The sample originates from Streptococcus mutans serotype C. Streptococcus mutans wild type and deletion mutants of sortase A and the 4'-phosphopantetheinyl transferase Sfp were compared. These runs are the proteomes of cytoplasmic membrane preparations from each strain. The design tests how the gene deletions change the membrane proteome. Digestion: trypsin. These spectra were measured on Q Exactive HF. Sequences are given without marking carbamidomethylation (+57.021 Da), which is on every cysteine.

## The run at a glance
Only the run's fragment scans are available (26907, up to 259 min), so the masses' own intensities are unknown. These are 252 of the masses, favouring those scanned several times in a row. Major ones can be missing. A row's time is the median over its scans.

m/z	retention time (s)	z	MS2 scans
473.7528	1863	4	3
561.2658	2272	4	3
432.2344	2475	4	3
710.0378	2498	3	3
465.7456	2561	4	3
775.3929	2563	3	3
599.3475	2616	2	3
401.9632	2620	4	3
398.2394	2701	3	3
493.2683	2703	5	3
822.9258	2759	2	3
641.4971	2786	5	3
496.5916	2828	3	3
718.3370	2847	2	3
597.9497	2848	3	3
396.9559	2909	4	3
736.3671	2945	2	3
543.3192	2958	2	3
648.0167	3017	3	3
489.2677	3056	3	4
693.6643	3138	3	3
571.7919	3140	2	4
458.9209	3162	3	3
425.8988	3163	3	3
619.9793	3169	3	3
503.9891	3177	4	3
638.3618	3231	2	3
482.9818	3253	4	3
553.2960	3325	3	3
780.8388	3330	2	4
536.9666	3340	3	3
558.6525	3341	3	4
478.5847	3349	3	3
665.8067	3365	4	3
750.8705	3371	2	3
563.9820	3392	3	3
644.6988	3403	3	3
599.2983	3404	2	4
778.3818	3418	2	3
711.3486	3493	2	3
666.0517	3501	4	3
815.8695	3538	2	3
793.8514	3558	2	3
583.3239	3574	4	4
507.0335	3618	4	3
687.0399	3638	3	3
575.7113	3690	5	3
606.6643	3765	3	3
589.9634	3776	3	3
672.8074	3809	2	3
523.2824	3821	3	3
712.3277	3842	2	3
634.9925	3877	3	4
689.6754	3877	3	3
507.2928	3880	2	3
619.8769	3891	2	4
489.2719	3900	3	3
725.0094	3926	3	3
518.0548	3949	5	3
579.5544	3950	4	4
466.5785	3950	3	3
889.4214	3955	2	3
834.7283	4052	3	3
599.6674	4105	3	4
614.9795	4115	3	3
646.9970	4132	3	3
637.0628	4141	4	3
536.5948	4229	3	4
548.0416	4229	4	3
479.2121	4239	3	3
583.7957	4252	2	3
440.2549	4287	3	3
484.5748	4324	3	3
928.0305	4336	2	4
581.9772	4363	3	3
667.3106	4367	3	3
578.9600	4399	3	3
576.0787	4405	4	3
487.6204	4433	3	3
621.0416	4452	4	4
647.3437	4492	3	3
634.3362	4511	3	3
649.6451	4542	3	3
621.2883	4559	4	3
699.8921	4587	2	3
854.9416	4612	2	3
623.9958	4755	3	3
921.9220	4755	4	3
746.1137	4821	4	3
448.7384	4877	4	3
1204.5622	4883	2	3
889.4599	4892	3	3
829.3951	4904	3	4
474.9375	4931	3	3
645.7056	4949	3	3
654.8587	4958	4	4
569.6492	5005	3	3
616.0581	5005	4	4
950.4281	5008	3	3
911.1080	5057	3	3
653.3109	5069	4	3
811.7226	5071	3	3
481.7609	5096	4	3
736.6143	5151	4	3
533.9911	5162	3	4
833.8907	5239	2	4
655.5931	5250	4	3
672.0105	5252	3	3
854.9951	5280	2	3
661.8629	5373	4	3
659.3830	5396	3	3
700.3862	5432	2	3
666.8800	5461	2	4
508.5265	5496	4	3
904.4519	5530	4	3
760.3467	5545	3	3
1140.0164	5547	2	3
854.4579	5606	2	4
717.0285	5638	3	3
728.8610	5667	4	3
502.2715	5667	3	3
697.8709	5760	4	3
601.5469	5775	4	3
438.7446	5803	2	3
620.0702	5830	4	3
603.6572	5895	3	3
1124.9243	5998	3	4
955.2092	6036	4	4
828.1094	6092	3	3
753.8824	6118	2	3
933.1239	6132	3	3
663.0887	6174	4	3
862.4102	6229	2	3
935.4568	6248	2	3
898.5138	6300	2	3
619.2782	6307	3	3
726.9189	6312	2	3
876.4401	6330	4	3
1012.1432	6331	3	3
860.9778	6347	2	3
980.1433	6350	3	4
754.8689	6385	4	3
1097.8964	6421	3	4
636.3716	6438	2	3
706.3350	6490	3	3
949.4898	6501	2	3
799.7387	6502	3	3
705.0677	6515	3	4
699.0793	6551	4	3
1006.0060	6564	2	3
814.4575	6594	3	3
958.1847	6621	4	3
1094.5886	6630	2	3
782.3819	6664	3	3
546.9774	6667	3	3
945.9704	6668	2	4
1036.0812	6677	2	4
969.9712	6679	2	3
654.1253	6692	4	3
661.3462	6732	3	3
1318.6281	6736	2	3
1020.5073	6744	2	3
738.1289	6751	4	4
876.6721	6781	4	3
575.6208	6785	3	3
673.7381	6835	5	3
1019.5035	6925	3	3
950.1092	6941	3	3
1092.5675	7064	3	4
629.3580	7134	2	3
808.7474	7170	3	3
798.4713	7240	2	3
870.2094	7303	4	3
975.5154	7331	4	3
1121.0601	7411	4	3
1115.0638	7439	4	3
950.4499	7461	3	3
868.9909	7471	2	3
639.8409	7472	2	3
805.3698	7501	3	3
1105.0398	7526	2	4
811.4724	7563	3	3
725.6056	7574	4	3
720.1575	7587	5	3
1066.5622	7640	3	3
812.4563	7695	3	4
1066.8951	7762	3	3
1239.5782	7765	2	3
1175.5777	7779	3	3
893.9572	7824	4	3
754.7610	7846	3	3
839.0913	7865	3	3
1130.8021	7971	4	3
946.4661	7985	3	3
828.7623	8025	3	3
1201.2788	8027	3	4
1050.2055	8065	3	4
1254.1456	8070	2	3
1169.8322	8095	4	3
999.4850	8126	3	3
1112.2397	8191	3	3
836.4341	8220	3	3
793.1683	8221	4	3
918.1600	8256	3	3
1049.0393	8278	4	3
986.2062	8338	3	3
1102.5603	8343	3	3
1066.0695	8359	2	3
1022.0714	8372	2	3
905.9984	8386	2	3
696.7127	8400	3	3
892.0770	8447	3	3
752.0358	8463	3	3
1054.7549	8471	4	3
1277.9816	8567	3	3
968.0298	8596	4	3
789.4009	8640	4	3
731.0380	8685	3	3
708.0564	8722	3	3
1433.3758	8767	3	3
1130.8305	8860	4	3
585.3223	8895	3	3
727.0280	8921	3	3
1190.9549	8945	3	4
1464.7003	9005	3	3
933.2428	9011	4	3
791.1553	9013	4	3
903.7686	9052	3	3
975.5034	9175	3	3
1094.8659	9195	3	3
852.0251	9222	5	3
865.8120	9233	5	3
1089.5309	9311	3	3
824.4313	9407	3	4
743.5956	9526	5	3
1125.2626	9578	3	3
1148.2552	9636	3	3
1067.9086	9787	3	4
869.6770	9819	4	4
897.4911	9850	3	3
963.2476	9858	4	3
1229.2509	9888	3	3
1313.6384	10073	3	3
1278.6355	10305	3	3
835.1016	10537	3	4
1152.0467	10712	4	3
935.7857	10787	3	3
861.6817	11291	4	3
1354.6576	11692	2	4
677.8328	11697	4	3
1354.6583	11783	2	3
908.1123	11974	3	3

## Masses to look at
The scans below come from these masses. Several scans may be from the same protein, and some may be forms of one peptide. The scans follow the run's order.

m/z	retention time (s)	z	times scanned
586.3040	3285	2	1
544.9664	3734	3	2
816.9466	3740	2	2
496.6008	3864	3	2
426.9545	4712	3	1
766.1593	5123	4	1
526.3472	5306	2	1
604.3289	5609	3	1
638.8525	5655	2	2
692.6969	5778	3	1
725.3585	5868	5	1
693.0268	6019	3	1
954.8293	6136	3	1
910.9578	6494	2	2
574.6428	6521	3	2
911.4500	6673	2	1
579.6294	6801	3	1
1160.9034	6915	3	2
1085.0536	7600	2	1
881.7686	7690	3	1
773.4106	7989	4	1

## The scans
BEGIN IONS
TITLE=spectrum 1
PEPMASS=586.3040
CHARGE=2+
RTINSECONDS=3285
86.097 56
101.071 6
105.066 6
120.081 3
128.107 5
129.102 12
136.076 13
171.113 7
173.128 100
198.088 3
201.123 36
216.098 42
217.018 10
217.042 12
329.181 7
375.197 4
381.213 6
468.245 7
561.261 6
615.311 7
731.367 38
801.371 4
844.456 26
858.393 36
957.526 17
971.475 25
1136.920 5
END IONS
Hits:
1. TVIGADFSYAK	secure
What each peak is:
173.128  a2
86.097  imm L/I
201.123  b2
858.393  y8
971.475  y9
136.076  imm Y
129.102  y1-H2O
171.113  internal IG
615.311  y5
468.245  y4
381.213  y3
801.371  y7
120.081  imm F
Likely also present: SQLLGLADEAR (2+, m/z 586.82): b2 216.098, b3 329.181, y3 375.197, y5 561.261, y7 731.367, y9 957.526

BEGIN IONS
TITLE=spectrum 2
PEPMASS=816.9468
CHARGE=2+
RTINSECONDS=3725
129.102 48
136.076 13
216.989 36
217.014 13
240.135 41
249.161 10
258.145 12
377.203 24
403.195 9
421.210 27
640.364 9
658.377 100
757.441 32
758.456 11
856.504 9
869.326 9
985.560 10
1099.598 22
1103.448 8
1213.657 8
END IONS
Hits:
1. EKYLNEVVPALTEK	secure
What each peak is:
658.377  y6
129.102  y1-H2O
240.135  b2-H2O
757.441  y7
421.210  b3
377.203  y3
1099.598  y10
136.076  imm Y
258.145  b2
985.560  y9
403.195  b3-H2O
640.364  y6-H2O
856.504  y8

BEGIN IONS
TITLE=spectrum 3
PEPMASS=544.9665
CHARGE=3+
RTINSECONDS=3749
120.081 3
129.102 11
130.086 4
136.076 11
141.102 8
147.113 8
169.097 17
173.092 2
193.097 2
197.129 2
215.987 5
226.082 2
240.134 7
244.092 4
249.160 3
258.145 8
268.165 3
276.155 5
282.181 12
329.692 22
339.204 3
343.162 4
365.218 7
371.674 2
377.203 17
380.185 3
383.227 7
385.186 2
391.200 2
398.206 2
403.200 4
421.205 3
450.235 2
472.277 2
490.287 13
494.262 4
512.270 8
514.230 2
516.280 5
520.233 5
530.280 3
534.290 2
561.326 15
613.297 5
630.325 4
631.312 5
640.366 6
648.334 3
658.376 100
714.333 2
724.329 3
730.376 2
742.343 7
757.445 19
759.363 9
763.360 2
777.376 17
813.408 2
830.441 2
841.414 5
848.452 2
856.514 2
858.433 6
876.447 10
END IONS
The same neutral mass as scan 2, in a different charge state and at about the same time. The peaks in common include that scan's b2, b3, y3, y6, y7 and y8.
Hits:
1. EKYLNEVVPALTEK	secure
What each peak is:
658.376  y6
329.692  y6²⁺
757.445  y7
377.203  y3
169.097  internal PA
777.376  b6
561.326  y5
490.287  y4
282.181  internal PAL
136.076  imm Y
129.102  y1-H2O
876.447  b7
759.363  b6-H2O
512.270  internal PALTE
141.102  internal PA-CO
147.113  y1
258.145  b2
383.227  internal PALT
240.134  b2-H2O
640.366  y6-H2O
858.433  b7-H2O
516.280  b4-H2O
276.155  y2
631.312  b5-NH3
130.086  y1-NH3
244.092  internal NE
343.162  internal NEV
630.325  b5-H2O
403.200  b3-H2O
380.185  b6-H2O²⁺
421.205  b3
268.165  internal VPA
648.334  b5
534.290  b4
856.514  y8
848.452  a7
472.277  y4-H2O
197.129  internal VP
226.082  internal NE-H2O
391.200  internal YLN

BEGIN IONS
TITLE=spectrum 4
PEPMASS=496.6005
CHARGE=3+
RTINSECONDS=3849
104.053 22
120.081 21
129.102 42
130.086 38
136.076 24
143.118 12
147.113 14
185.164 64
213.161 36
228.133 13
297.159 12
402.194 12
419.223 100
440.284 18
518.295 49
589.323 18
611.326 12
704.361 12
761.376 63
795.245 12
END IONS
Hits:
1. IVLNMGVGDAVSNAK	secure
What each peak is:
419.223  y4
185.164  a2
761.376  y8
518.295  y5
129.102  y1-H2O
130.086  y1-NH3
213.161  b2
104.053  imm M
440.284  b4
589.323  y6
147.113  y1
228.133  internal LN
611.326  b6-NH3
704.361  y7
402.194  y4-NH3

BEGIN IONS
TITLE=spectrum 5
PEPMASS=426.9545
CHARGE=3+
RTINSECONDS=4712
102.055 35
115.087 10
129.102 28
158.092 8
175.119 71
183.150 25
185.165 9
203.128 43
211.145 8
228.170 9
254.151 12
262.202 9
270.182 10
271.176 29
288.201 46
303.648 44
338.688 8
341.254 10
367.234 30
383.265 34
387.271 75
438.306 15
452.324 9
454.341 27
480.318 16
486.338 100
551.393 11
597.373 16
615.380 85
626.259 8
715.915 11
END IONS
Hits:
1. VKIIPLEVVLR	secure
What each peak is:
486.338  y4
615.380  y5
387.271  y3
175.119  y1
288.201  y2
102.055  imm E
271.176  y2-NH3
454.341  b4
597.373  y5-H2O
551.393  b5
341.254  b3
452.324  internal KIIP
228.170  b2
158.092  y1-NH3
211.145  b2-NH3

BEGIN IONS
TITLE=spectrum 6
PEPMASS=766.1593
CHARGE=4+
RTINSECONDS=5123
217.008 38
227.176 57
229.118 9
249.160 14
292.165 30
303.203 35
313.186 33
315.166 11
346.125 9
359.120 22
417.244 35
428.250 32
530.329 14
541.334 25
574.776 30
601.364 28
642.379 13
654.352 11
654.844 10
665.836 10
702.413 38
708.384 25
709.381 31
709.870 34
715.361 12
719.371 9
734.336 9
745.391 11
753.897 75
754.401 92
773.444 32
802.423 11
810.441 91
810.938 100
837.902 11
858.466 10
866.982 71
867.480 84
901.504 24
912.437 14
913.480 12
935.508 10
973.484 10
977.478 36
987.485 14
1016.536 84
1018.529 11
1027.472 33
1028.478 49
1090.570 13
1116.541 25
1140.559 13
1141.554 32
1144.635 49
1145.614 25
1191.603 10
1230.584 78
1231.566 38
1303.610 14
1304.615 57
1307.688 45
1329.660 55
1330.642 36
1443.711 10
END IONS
Hits:
1. AKDILTTEDENVIIAQYKDQATALNGVK	secure
What each peak is:
810.938  y15²⁺ M+1
754.401  y14²⁺ M+1
810.441  y15²⁺
867.480  y16²⁺ M+1
1016.536  y10
1230.584  b11
753.897  y14²⁺
866.982  y16²⁺
227.176  internal IL
1329.660  b12
1144.635  y11
1307.688  y12
702.413  y7
303.203  y3
417.244  y4
709.870  y13-NH3²⁺
313.186  internal IAQ
428.250  b4
773.444  y8
709.381  y13-H2O²⁺
292.165  internal YK
601.364  y6
1116.541  b10
541.334  b5
901.504  y9
359.120  internal DEN
530.329  y5
642.379  b6
654.352  y12²⁺
745.391  y14-NH3²⁺
315.166  b3
858.466  y16-NH3²⁺
229.118  internal DI
346.125  internal TED

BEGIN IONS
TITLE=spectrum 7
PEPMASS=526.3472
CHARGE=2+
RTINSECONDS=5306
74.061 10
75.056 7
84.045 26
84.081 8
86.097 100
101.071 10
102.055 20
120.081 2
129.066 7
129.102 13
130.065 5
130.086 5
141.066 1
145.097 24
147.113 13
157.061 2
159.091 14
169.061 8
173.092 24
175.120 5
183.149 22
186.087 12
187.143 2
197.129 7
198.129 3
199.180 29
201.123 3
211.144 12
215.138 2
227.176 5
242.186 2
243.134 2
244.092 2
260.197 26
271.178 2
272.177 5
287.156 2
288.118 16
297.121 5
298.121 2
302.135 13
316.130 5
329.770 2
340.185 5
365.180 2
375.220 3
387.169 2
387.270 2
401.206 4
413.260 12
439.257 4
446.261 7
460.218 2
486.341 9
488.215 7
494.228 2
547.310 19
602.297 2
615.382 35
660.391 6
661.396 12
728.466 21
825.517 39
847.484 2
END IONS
Compared with scan 5, this peptide measures about 227.16 Da lighter. The peaks in common include scan 5's y1, y3, y4 and y5. Shifted by that mass: that scan's b4 to 227.176 (b2 here).
Hits:
1. IIPLEVVLR	secure
What each peak is:
86.097  imm L/I
825.517  y7
615.382  y5
199.180  a2
84.045  imm E-H2O
728.466  y6
102.055  imm E
413.260  y7²⁺
486.341  y4
227.176  b2
175.120  y1
340.185  internal PLE
439.257  internal PLEV
387.270  y3
271.178  y2-NH3
Likely also present: TAEWIEGQITADLK (3+, m/z 525.61): y1 147.113, b2 173.092, y2 260.197, b3 302.135, y4 446.261, b4 488.215, y5 547.310, y6 660.391

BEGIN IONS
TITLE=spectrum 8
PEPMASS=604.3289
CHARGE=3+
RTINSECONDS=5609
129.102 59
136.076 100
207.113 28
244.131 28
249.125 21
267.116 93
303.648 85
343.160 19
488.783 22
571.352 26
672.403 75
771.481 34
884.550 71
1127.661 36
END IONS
Hits:
1. MYEFLDKLVTVSLPR	probable
What each peak is:
136.076  imm Y
267.116  a2
672.403  y6
884.550  y8
1127.661  y10
771.481  y7
571.352  y5

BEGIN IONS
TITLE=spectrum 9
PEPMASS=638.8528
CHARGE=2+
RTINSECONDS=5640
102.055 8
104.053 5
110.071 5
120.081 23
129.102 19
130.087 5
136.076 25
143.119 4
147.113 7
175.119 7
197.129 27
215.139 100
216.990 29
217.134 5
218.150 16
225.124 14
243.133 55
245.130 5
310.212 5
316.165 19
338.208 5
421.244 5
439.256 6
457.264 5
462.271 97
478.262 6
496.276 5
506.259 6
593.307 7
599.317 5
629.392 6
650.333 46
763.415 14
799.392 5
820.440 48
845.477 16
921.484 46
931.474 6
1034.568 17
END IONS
Hits:
1. ELLTGLGMPFAK	secure
What each peak is:
215.139  a2
462.271  y4
243.133  b2
820.440  y8
650.333  y6
921.484  y9
120.081  imm F
316.165  internal PFA
129.102  y1-H2O
1034.568  y10
218.150  y2
763.415  y7
225.124  b2-H2O
102.055  a1
593.307  y5
147.113  y1
439.256  b4-H2O
245.130  internal PF
217.134  internal PF-CO
130.087  y1-NH3
457.264  b4
338.208  b3-H2O
496.276  b5-H2O
104.053  imm M

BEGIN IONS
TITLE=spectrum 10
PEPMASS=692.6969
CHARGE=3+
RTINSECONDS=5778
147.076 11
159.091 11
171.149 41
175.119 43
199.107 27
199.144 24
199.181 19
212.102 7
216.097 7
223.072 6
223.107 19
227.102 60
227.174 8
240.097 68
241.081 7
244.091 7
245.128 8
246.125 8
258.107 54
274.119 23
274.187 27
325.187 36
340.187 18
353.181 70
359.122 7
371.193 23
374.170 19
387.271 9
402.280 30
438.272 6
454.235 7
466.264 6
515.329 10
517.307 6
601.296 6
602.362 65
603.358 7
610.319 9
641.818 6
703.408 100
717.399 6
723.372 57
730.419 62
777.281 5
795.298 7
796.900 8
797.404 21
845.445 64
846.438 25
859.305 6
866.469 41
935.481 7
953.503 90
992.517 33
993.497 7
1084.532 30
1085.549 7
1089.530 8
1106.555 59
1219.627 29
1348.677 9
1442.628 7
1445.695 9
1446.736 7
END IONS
Hits:
1. EQLIFPEINFDNVDKVR	secure
What each peak is:
953.503  b8-NH3
353.181  b3-H2O
240.097  b2-H2O
845.445  y7
730.419  y6
227.102  internal PE
1106.555  y9
723.372  y12²⁺
258.107  b2
175.119  y1
992.517  y8
402.280  y3
1219.627  y10
199.107  internal PE-CO
274.187  y2
371.193  b3
374.170  internal FPE
199.181  internal LI-CO
340.187  internal PEI
1348.677  y11
610.319  y10²⁺
796.900  y13²⁺
1089.530  y9-NH3
245.128  internal FP
227.174  internal LI
241.081  b2-NH3
466.264  b4-H2O
601.296  internal PEINF
517.307  y4
Likely also present: VVSWYDNEMSYTSQLVR (3+, m/z 692.99): b2 199.144, y3 387.271, y4 515.329, y5 602.362, y6 703.408, y7 866.469

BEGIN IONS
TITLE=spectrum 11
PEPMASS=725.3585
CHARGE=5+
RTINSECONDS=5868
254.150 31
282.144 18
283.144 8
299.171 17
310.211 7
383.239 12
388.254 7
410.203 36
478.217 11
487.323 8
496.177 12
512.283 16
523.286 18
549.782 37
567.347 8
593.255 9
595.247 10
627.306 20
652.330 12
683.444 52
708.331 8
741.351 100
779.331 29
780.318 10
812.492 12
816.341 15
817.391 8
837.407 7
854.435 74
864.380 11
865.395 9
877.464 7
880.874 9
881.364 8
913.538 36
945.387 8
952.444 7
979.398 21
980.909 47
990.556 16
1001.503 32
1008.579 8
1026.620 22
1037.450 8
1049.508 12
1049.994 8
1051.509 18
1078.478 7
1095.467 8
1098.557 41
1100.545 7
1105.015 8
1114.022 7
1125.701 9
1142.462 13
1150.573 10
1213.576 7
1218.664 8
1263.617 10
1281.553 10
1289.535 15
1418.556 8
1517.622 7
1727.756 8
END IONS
Hits:
1. EGIQLEKPIVEFYYKNDDLDDPFINDEHVK	probable
What each peak is:
741.351  y6
854.435  y7
1098.557  y9
549.782  y9²⁺
410.203  b4-H2O
1001.503  y8
627.306  y5
282.144  b3-H2O
523.286  b5-H2O
299.171  internal GIQ
512.283  y4
990.556  b9-H2O
652.330  b6-H2O
496.177  internal NDEH
383.239  y3
1008.579  b9
1218.664  b11-H2O
837.407  y7-NH3
310.211  internal PIV
1213.576  y10
Likely also present: IVYTPNEYAVLTEPVVLQK (3+, m/z 726.07): y3 388.254, y4 487.323, y6 683.444, y7 812.492, y8 913.538, y9 1026.620, b9 1051.509, b10 1150.573

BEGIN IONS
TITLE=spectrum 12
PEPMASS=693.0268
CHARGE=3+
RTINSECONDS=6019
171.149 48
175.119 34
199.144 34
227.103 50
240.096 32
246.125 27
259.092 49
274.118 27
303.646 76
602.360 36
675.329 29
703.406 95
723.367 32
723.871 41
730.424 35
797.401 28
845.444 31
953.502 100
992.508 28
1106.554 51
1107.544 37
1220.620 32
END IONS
Relative to scan 10, this peptide measures about 0.99 Da heavier. The peaks in common include scan 10's y1, y6, y7 and y8. Shifted by that mass, divided by the ion's charge: that scan's y9 to 1107.544, y10 to 1220.620, y12²⁺ to 723.871, y13²⁺ to 797.401.
Hits:
1. EQLIFPEIN(+0.98)FDNVDKVR	probable
What each peak is:
953.502  b8-NH3
227.103  internal PE
723.871  y12²⁺
1107.544  y9
730.424  y6
175.119  y1
1220.620  y10
240.096  b2-H2O
845.444  y7
675.329  y11²⁺
797.401  y13²⁺
992.508  y8

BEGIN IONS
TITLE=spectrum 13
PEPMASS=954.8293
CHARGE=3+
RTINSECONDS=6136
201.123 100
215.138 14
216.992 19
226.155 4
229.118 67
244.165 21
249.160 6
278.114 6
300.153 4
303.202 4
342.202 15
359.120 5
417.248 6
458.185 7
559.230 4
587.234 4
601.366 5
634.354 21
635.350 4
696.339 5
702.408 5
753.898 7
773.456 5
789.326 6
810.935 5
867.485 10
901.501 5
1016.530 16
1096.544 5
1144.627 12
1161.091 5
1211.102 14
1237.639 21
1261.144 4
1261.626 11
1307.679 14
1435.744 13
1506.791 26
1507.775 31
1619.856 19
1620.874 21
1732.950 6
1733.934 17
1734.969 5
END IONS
Against scan 6, this peptide measures about 199.14 Da lighter. The peaks in common include that scan's y6, y7, y8, y9, y10, y11, y12 and y14²⁺.
Hits:
1. DILTTEDENVIIAQYKDQATALNGVK	secure
What each peak is:
201.123  a2
229.118  b2
1506.791  y14
1619.856  y15
1016.530  y10
342.202  b3
1307.679  y12
215.138  internal LT
1435.744  y13
1144.627  y11
753.898  y14²⁺
458.185  internal DENV
1732.950  y16
417.248  y4
901.501  y9
601.366  y6
702.408  y7
773.456  y8
359.120  internal DEN
1261.144  y23²⁺
303.202  y3

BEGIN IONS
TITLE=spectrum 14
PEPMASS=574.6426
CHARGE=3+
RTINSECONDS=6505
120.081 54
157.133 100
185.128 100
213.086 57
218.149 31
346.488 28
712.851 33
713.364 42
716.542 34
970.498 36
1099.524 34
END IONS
Hits:
1. LALPDIEHLMLEEAK	probable
What each peak is:
157.133  a2
185.128  b2
213.086  internal PD
970.498  y8
1099.524  y9
712.851  y12²⁺
218.149  y2

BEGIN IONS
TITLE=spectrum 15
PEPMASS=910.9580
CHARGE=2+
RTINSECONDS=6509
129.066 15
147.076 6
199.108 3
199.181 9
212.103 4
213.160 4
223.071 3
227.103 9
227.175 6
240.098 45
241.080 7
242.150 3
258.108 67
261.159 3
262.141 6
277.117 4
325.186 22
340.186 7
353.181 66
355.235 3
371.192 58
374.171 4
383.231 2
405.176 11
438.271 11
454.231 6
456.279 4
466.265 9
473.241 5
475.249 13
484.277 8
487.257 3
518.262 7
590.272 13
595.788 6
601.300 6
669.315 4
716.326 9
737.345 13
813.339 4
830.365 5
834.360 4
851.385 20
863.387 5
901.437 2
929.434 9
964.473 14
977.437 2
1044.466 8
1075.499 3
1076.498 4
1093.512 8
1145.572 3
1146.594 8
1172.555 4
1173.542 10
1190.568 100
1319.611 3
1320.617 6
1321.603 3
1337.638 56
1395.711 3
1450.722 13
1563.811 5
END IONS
Against scan 10, the neutral mass is about 255.17 Da lighter. Recurring here: scan 10's b2 and b3. Moved by the same mass: scan 10's y4 to 262.141 (y2 here), y6 to 475.249 (y4 here), y7 to 590.272 (y5 here), y8 to 737.345 (y6 here), y9 to 851.385 (y7 here).
Hits:
1. EQLIFPEINFDNVDK	secure
What each peak is:
1190.568  y10
258.108  b2
353.181  b3-H2O
371.192  b3
1337.638  y11
240.098  b2-H2O
851.385  y7
964.473  y8
1450.722  y12
590.272  y5
737.345  y6
475.249  y4
1173.542  y10-NH3
466.265  b4-H2O
227.103  internal PE
716.326  internal PEINFD
199.181  internal LI-CO
484.277  b4
1093.512  y9
340.186  internal PEI
241.080  b2-NH3
601.300  internal PEINF
595.788  y10²⁺
227.175  internal LI
262.141  y2
454.231  internal PEIN
1320.617  y11-NH3
1563.811  y13
374.171  internal FPE
456.279  a4
834.360  y7-NH3
1076.498  y9-NH3
1172.555  y10-H2O
669.315  y11²⁺
242.150  internal QL
261.159  internal IF
199.108  internal PE-CO
355.235  internal QLI
487.257  internal IFPE
1075.499  y9-H2O

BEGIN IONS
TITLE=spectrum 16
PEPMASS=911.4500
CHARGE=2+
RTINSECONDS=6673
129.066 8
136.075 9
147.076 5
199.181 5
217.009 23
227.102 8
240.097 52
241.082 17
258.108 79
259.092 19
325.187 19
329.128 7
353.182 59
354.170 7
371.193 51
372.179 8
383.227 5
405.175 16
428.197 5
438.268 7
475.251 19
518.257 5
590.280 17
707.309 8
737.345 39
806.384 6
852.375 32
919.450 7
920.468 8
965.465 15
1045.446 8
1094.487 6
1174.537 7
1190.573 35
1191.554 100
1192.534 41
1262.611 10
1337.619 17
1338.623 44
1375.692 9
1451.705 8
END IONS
Relative to scan 15, the neutral mass is about 0.98 Da heavier. Shared peaks include that scan's b2, b3, y4, y5 and y6. Moved by the same mass: that scan's y7 to 852.375, y8 to 965.465, y10 to 1191.554, y11 to 1338.623, y12 to 1451.705.
Hits:
1. EQLIFPEIN(+0.98)FDNVDK	secure
What each peak is:
1191.554  y10
258.108  b2
353.182  b3-H2O
240.097  b2-H2O
371.193  b3
1338.623  y11
737.345  y6
852.375  y7
475.251  y4
241.082  b2-NH3
590.280  y5
965.465  y8
1451.705  y12
227.102  internal PE
1174.537  y10-NH3
354.170  b3-NH3

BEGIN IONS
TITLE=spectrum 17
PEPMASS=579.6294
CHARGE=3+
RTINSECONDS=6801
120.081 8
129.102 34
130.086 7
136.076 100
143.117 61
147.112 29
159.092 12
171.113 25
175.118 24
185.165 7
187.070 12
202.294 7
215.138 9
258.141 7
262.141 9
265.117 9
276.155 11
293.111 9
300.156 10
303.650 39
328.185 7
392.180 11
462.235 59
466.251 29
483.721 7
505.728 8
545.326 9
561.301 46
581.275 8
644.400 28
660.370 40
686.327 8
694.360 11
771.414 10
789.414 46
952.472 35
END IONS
Hits:
1. GLGELTDVYEVVWEK	secure
What each peak is:
136.076  imm Y
143.117  a2
462.235  y3
561.301  y4
789.414  y6
660.370  y5
952.472  y7
129.102  y1-H2O
147.112  y1
171.113  b2
187.070  internal GE
159.092  imm W
276.155  y2
392.180  internal VYE
300.156  internal LGE
215.138  internal LT
293.111  internal YE
265.117  internal YE-CO
686.327  b7
130.086  y1-NH3
258.141  y2-H2O
328.185  internal EVV

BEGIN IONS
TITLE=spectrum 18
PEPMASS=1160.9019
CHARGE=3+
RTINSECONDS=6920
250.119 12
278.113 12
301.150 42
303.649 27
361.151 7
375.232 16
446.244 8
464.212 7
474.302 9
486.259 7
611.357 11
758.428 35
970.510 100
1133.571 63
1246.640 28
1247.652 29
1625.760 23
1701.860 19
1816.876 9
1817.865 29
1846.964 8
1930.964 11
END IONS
Hits:
1. SVNYTATQLENTIDLN(+0.98)GNGNLIYPDFHVSIR via the M+1 peak	favoured
2. SVNYTATQLEN(+0.98)TIDLNGNGNLIYPDFHVSIR via the M+1 peak	outside chance
3. SVNYTATQLENTIDLNGN(+0.98)GNLIYPDFHVSIR via the M+1 peak	outside chance
What each peak is for the first candidate:
970.510  y8
1133.571  y9
301.150  b3
758.428  y6
1817.865  b17-H2O
1247.652  y10 M+1
1246.640  y10
1701.860  y15
375.232  y3
278.113  internal NY
250.119  internal NY-CO
611.357  y5
1816.876  y16
474.302  y4
464.212  b4

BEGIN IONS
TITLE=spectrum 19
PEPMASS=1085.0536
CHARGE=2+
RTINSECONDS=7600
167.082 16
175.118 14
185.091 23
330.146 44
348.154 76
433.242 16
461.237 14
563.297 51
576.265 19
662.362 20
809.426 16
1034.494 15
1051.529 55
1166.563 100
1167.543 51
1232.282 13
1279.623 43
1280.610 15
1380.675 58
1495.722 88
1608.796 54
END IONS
Hits:
1. VLPSYIDTIDQNFVGSLMR via the M+1 peak	secure
What each peak is:
1166.563  y10
1495.722  y13
348.154  internal PSY
1380.675  y12
1051.529  y9
1608.796  y14
563.297  y5
1279.623  y11
185.091  internal PS
662.362  y6
576.265  internal PSYID
167.082  internal PS-H2O
809.426  y7
1034.494  y9-NH3
461.237  internal LPSY
175.118  y1

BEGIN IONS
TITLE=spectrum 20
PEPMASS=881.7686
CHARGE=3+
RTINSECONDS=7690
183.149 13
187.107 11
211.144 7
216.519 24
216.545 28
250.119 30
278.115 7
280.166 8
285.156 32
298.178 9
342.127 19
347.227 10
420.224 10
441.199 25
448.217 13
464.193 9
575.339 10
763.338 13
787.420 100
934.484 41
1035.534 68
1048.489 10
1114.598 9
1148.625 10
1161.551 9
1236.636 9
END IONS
Hits:
1. AVNYWEPLSFSNSITFPDEVSIK	probable
What each peak is:
787.420  y7
1035.534  y9
934.484  y8
285.156  b3
250.119  internal NY-CO
441.199  internal PDEV
342.127  internal PDE
763.338  b6
448.217  b4
183.149  internal PL-CO
187.107  internal VS
347.227  y3
1148.625  y10
420.224  a4
575.339  y5
464.193  internal NYW
298.178  internal PLS
280.166  internal PLS-H2O
278.115  internal NY
211.144  internal PL

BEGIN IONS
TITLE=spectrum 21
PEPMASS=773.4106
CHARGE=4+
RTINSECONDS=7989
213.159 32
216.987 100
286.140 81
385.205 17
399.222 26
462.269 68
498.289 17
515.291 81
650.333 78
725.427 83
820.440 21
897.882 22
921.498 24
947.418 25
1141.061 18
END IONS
Against scan 9, this peptide measures about 1813.92 Da heavier. The peaks in common include scan 9's y4, y6, y8 and y9.
Hits:
1. GLDIVIVTTANTDEESRELLTGLGMPFAK	probable
What each peak is:
286.140  b3
650.333  y6
462.269  y4
213.159  internal IV
399.222  b4
921.498  y9
820.440  y8
498.289  b5

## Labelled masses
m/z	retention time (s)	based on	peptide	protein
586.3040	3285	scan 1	TVIGADFSYAK	Gfo/Idh/MocA family oxidoreductase (A0AAX1K433)
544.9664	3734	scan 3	EKYLNEVVPALTEK	rplE
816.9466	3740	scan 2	EKYLNEVVPALTEK	rplE
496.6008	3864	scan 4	IVLNMGVGDAVSNAK	rplE
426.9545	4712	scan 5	VKIIPLEVVLR	purC
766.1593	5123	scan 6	AKDILTTEDENVIIAQYKDQATALNGVK	purC
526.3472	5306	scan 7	IIPLEVVLR	purC
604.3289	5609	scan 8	MYEFLDKLVTVSLPR	rplE
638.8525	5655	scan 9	ELLTGLGMPFAK	rplE
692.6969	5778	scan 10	EQLIFPEINFDNVDKVR	rplE
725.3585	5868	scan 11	EGIQLEKPIVEFYYKNDDLDDPFINDEHVK	purC
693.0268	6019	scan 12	EQLIFPEIN(+0.98)FDNVDKVR	rplE
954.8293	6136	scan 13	DILTTEDENVIIAQYKDQATALNGVK	purC
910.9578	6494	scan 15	EQLIFPEINFDNVDK	rplE
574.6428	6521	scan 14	LALPDIEHLMLEEAK	Gfo/Idh/MocA family oxidoreductase (A0AAX1K433)
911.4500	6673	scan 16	EQLIFPEIN(+0.98)FDNVDK	rplE
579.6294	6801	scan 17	GLGELTDVYEVVWEK	purC
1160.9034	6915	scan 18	SVNYTATQLENTIDLN(+0.98)GNGNLIYPDFHVSIR via the M+1 peak (uncertain)	Gfo/Idh/MocA family oxidoreductase (A0AAX1K433)
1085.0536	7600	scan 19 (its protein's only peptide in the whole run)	VLPSYIDTIDQNFVGSLMR via the M+1 peak	SMU_1670c (rests on one peptide)
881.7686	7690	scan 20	AVNYWEPLSFSNSITFPDEVSIK	wapA
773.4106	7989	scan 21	GLDIVIVTTANTDEESRELLTGLGMPFAK	rplE

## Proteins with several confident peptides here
- Scans 1, 14 and 18: 3 peptides of Gfo/Idh/MocA family oxidoreductase (IGS65_001655, A0AAX1K433). These scans cover residues 139-149, 195-225 and 268-282 of its 326 residues.
- Scans 2, 3, 4, 8, 9, 10, 12, 15, 16 and 21: 7 peptides of Large ribosomal subunit protein uL5 (rplE, Q8DS25). These scans cover residues 7-20, 35-49, 97-111 and 135-180 of its 180 residues.
- Scans 5, 6, 7, 11, 13 and 17: 6 peptides of Phosphoribosylaminoimidazole-succinocarboxamide synthase (purC, Q8DWL6). These scans cover residues 11-38, 83-93, 108-137 and 216-230 of its 235 residues.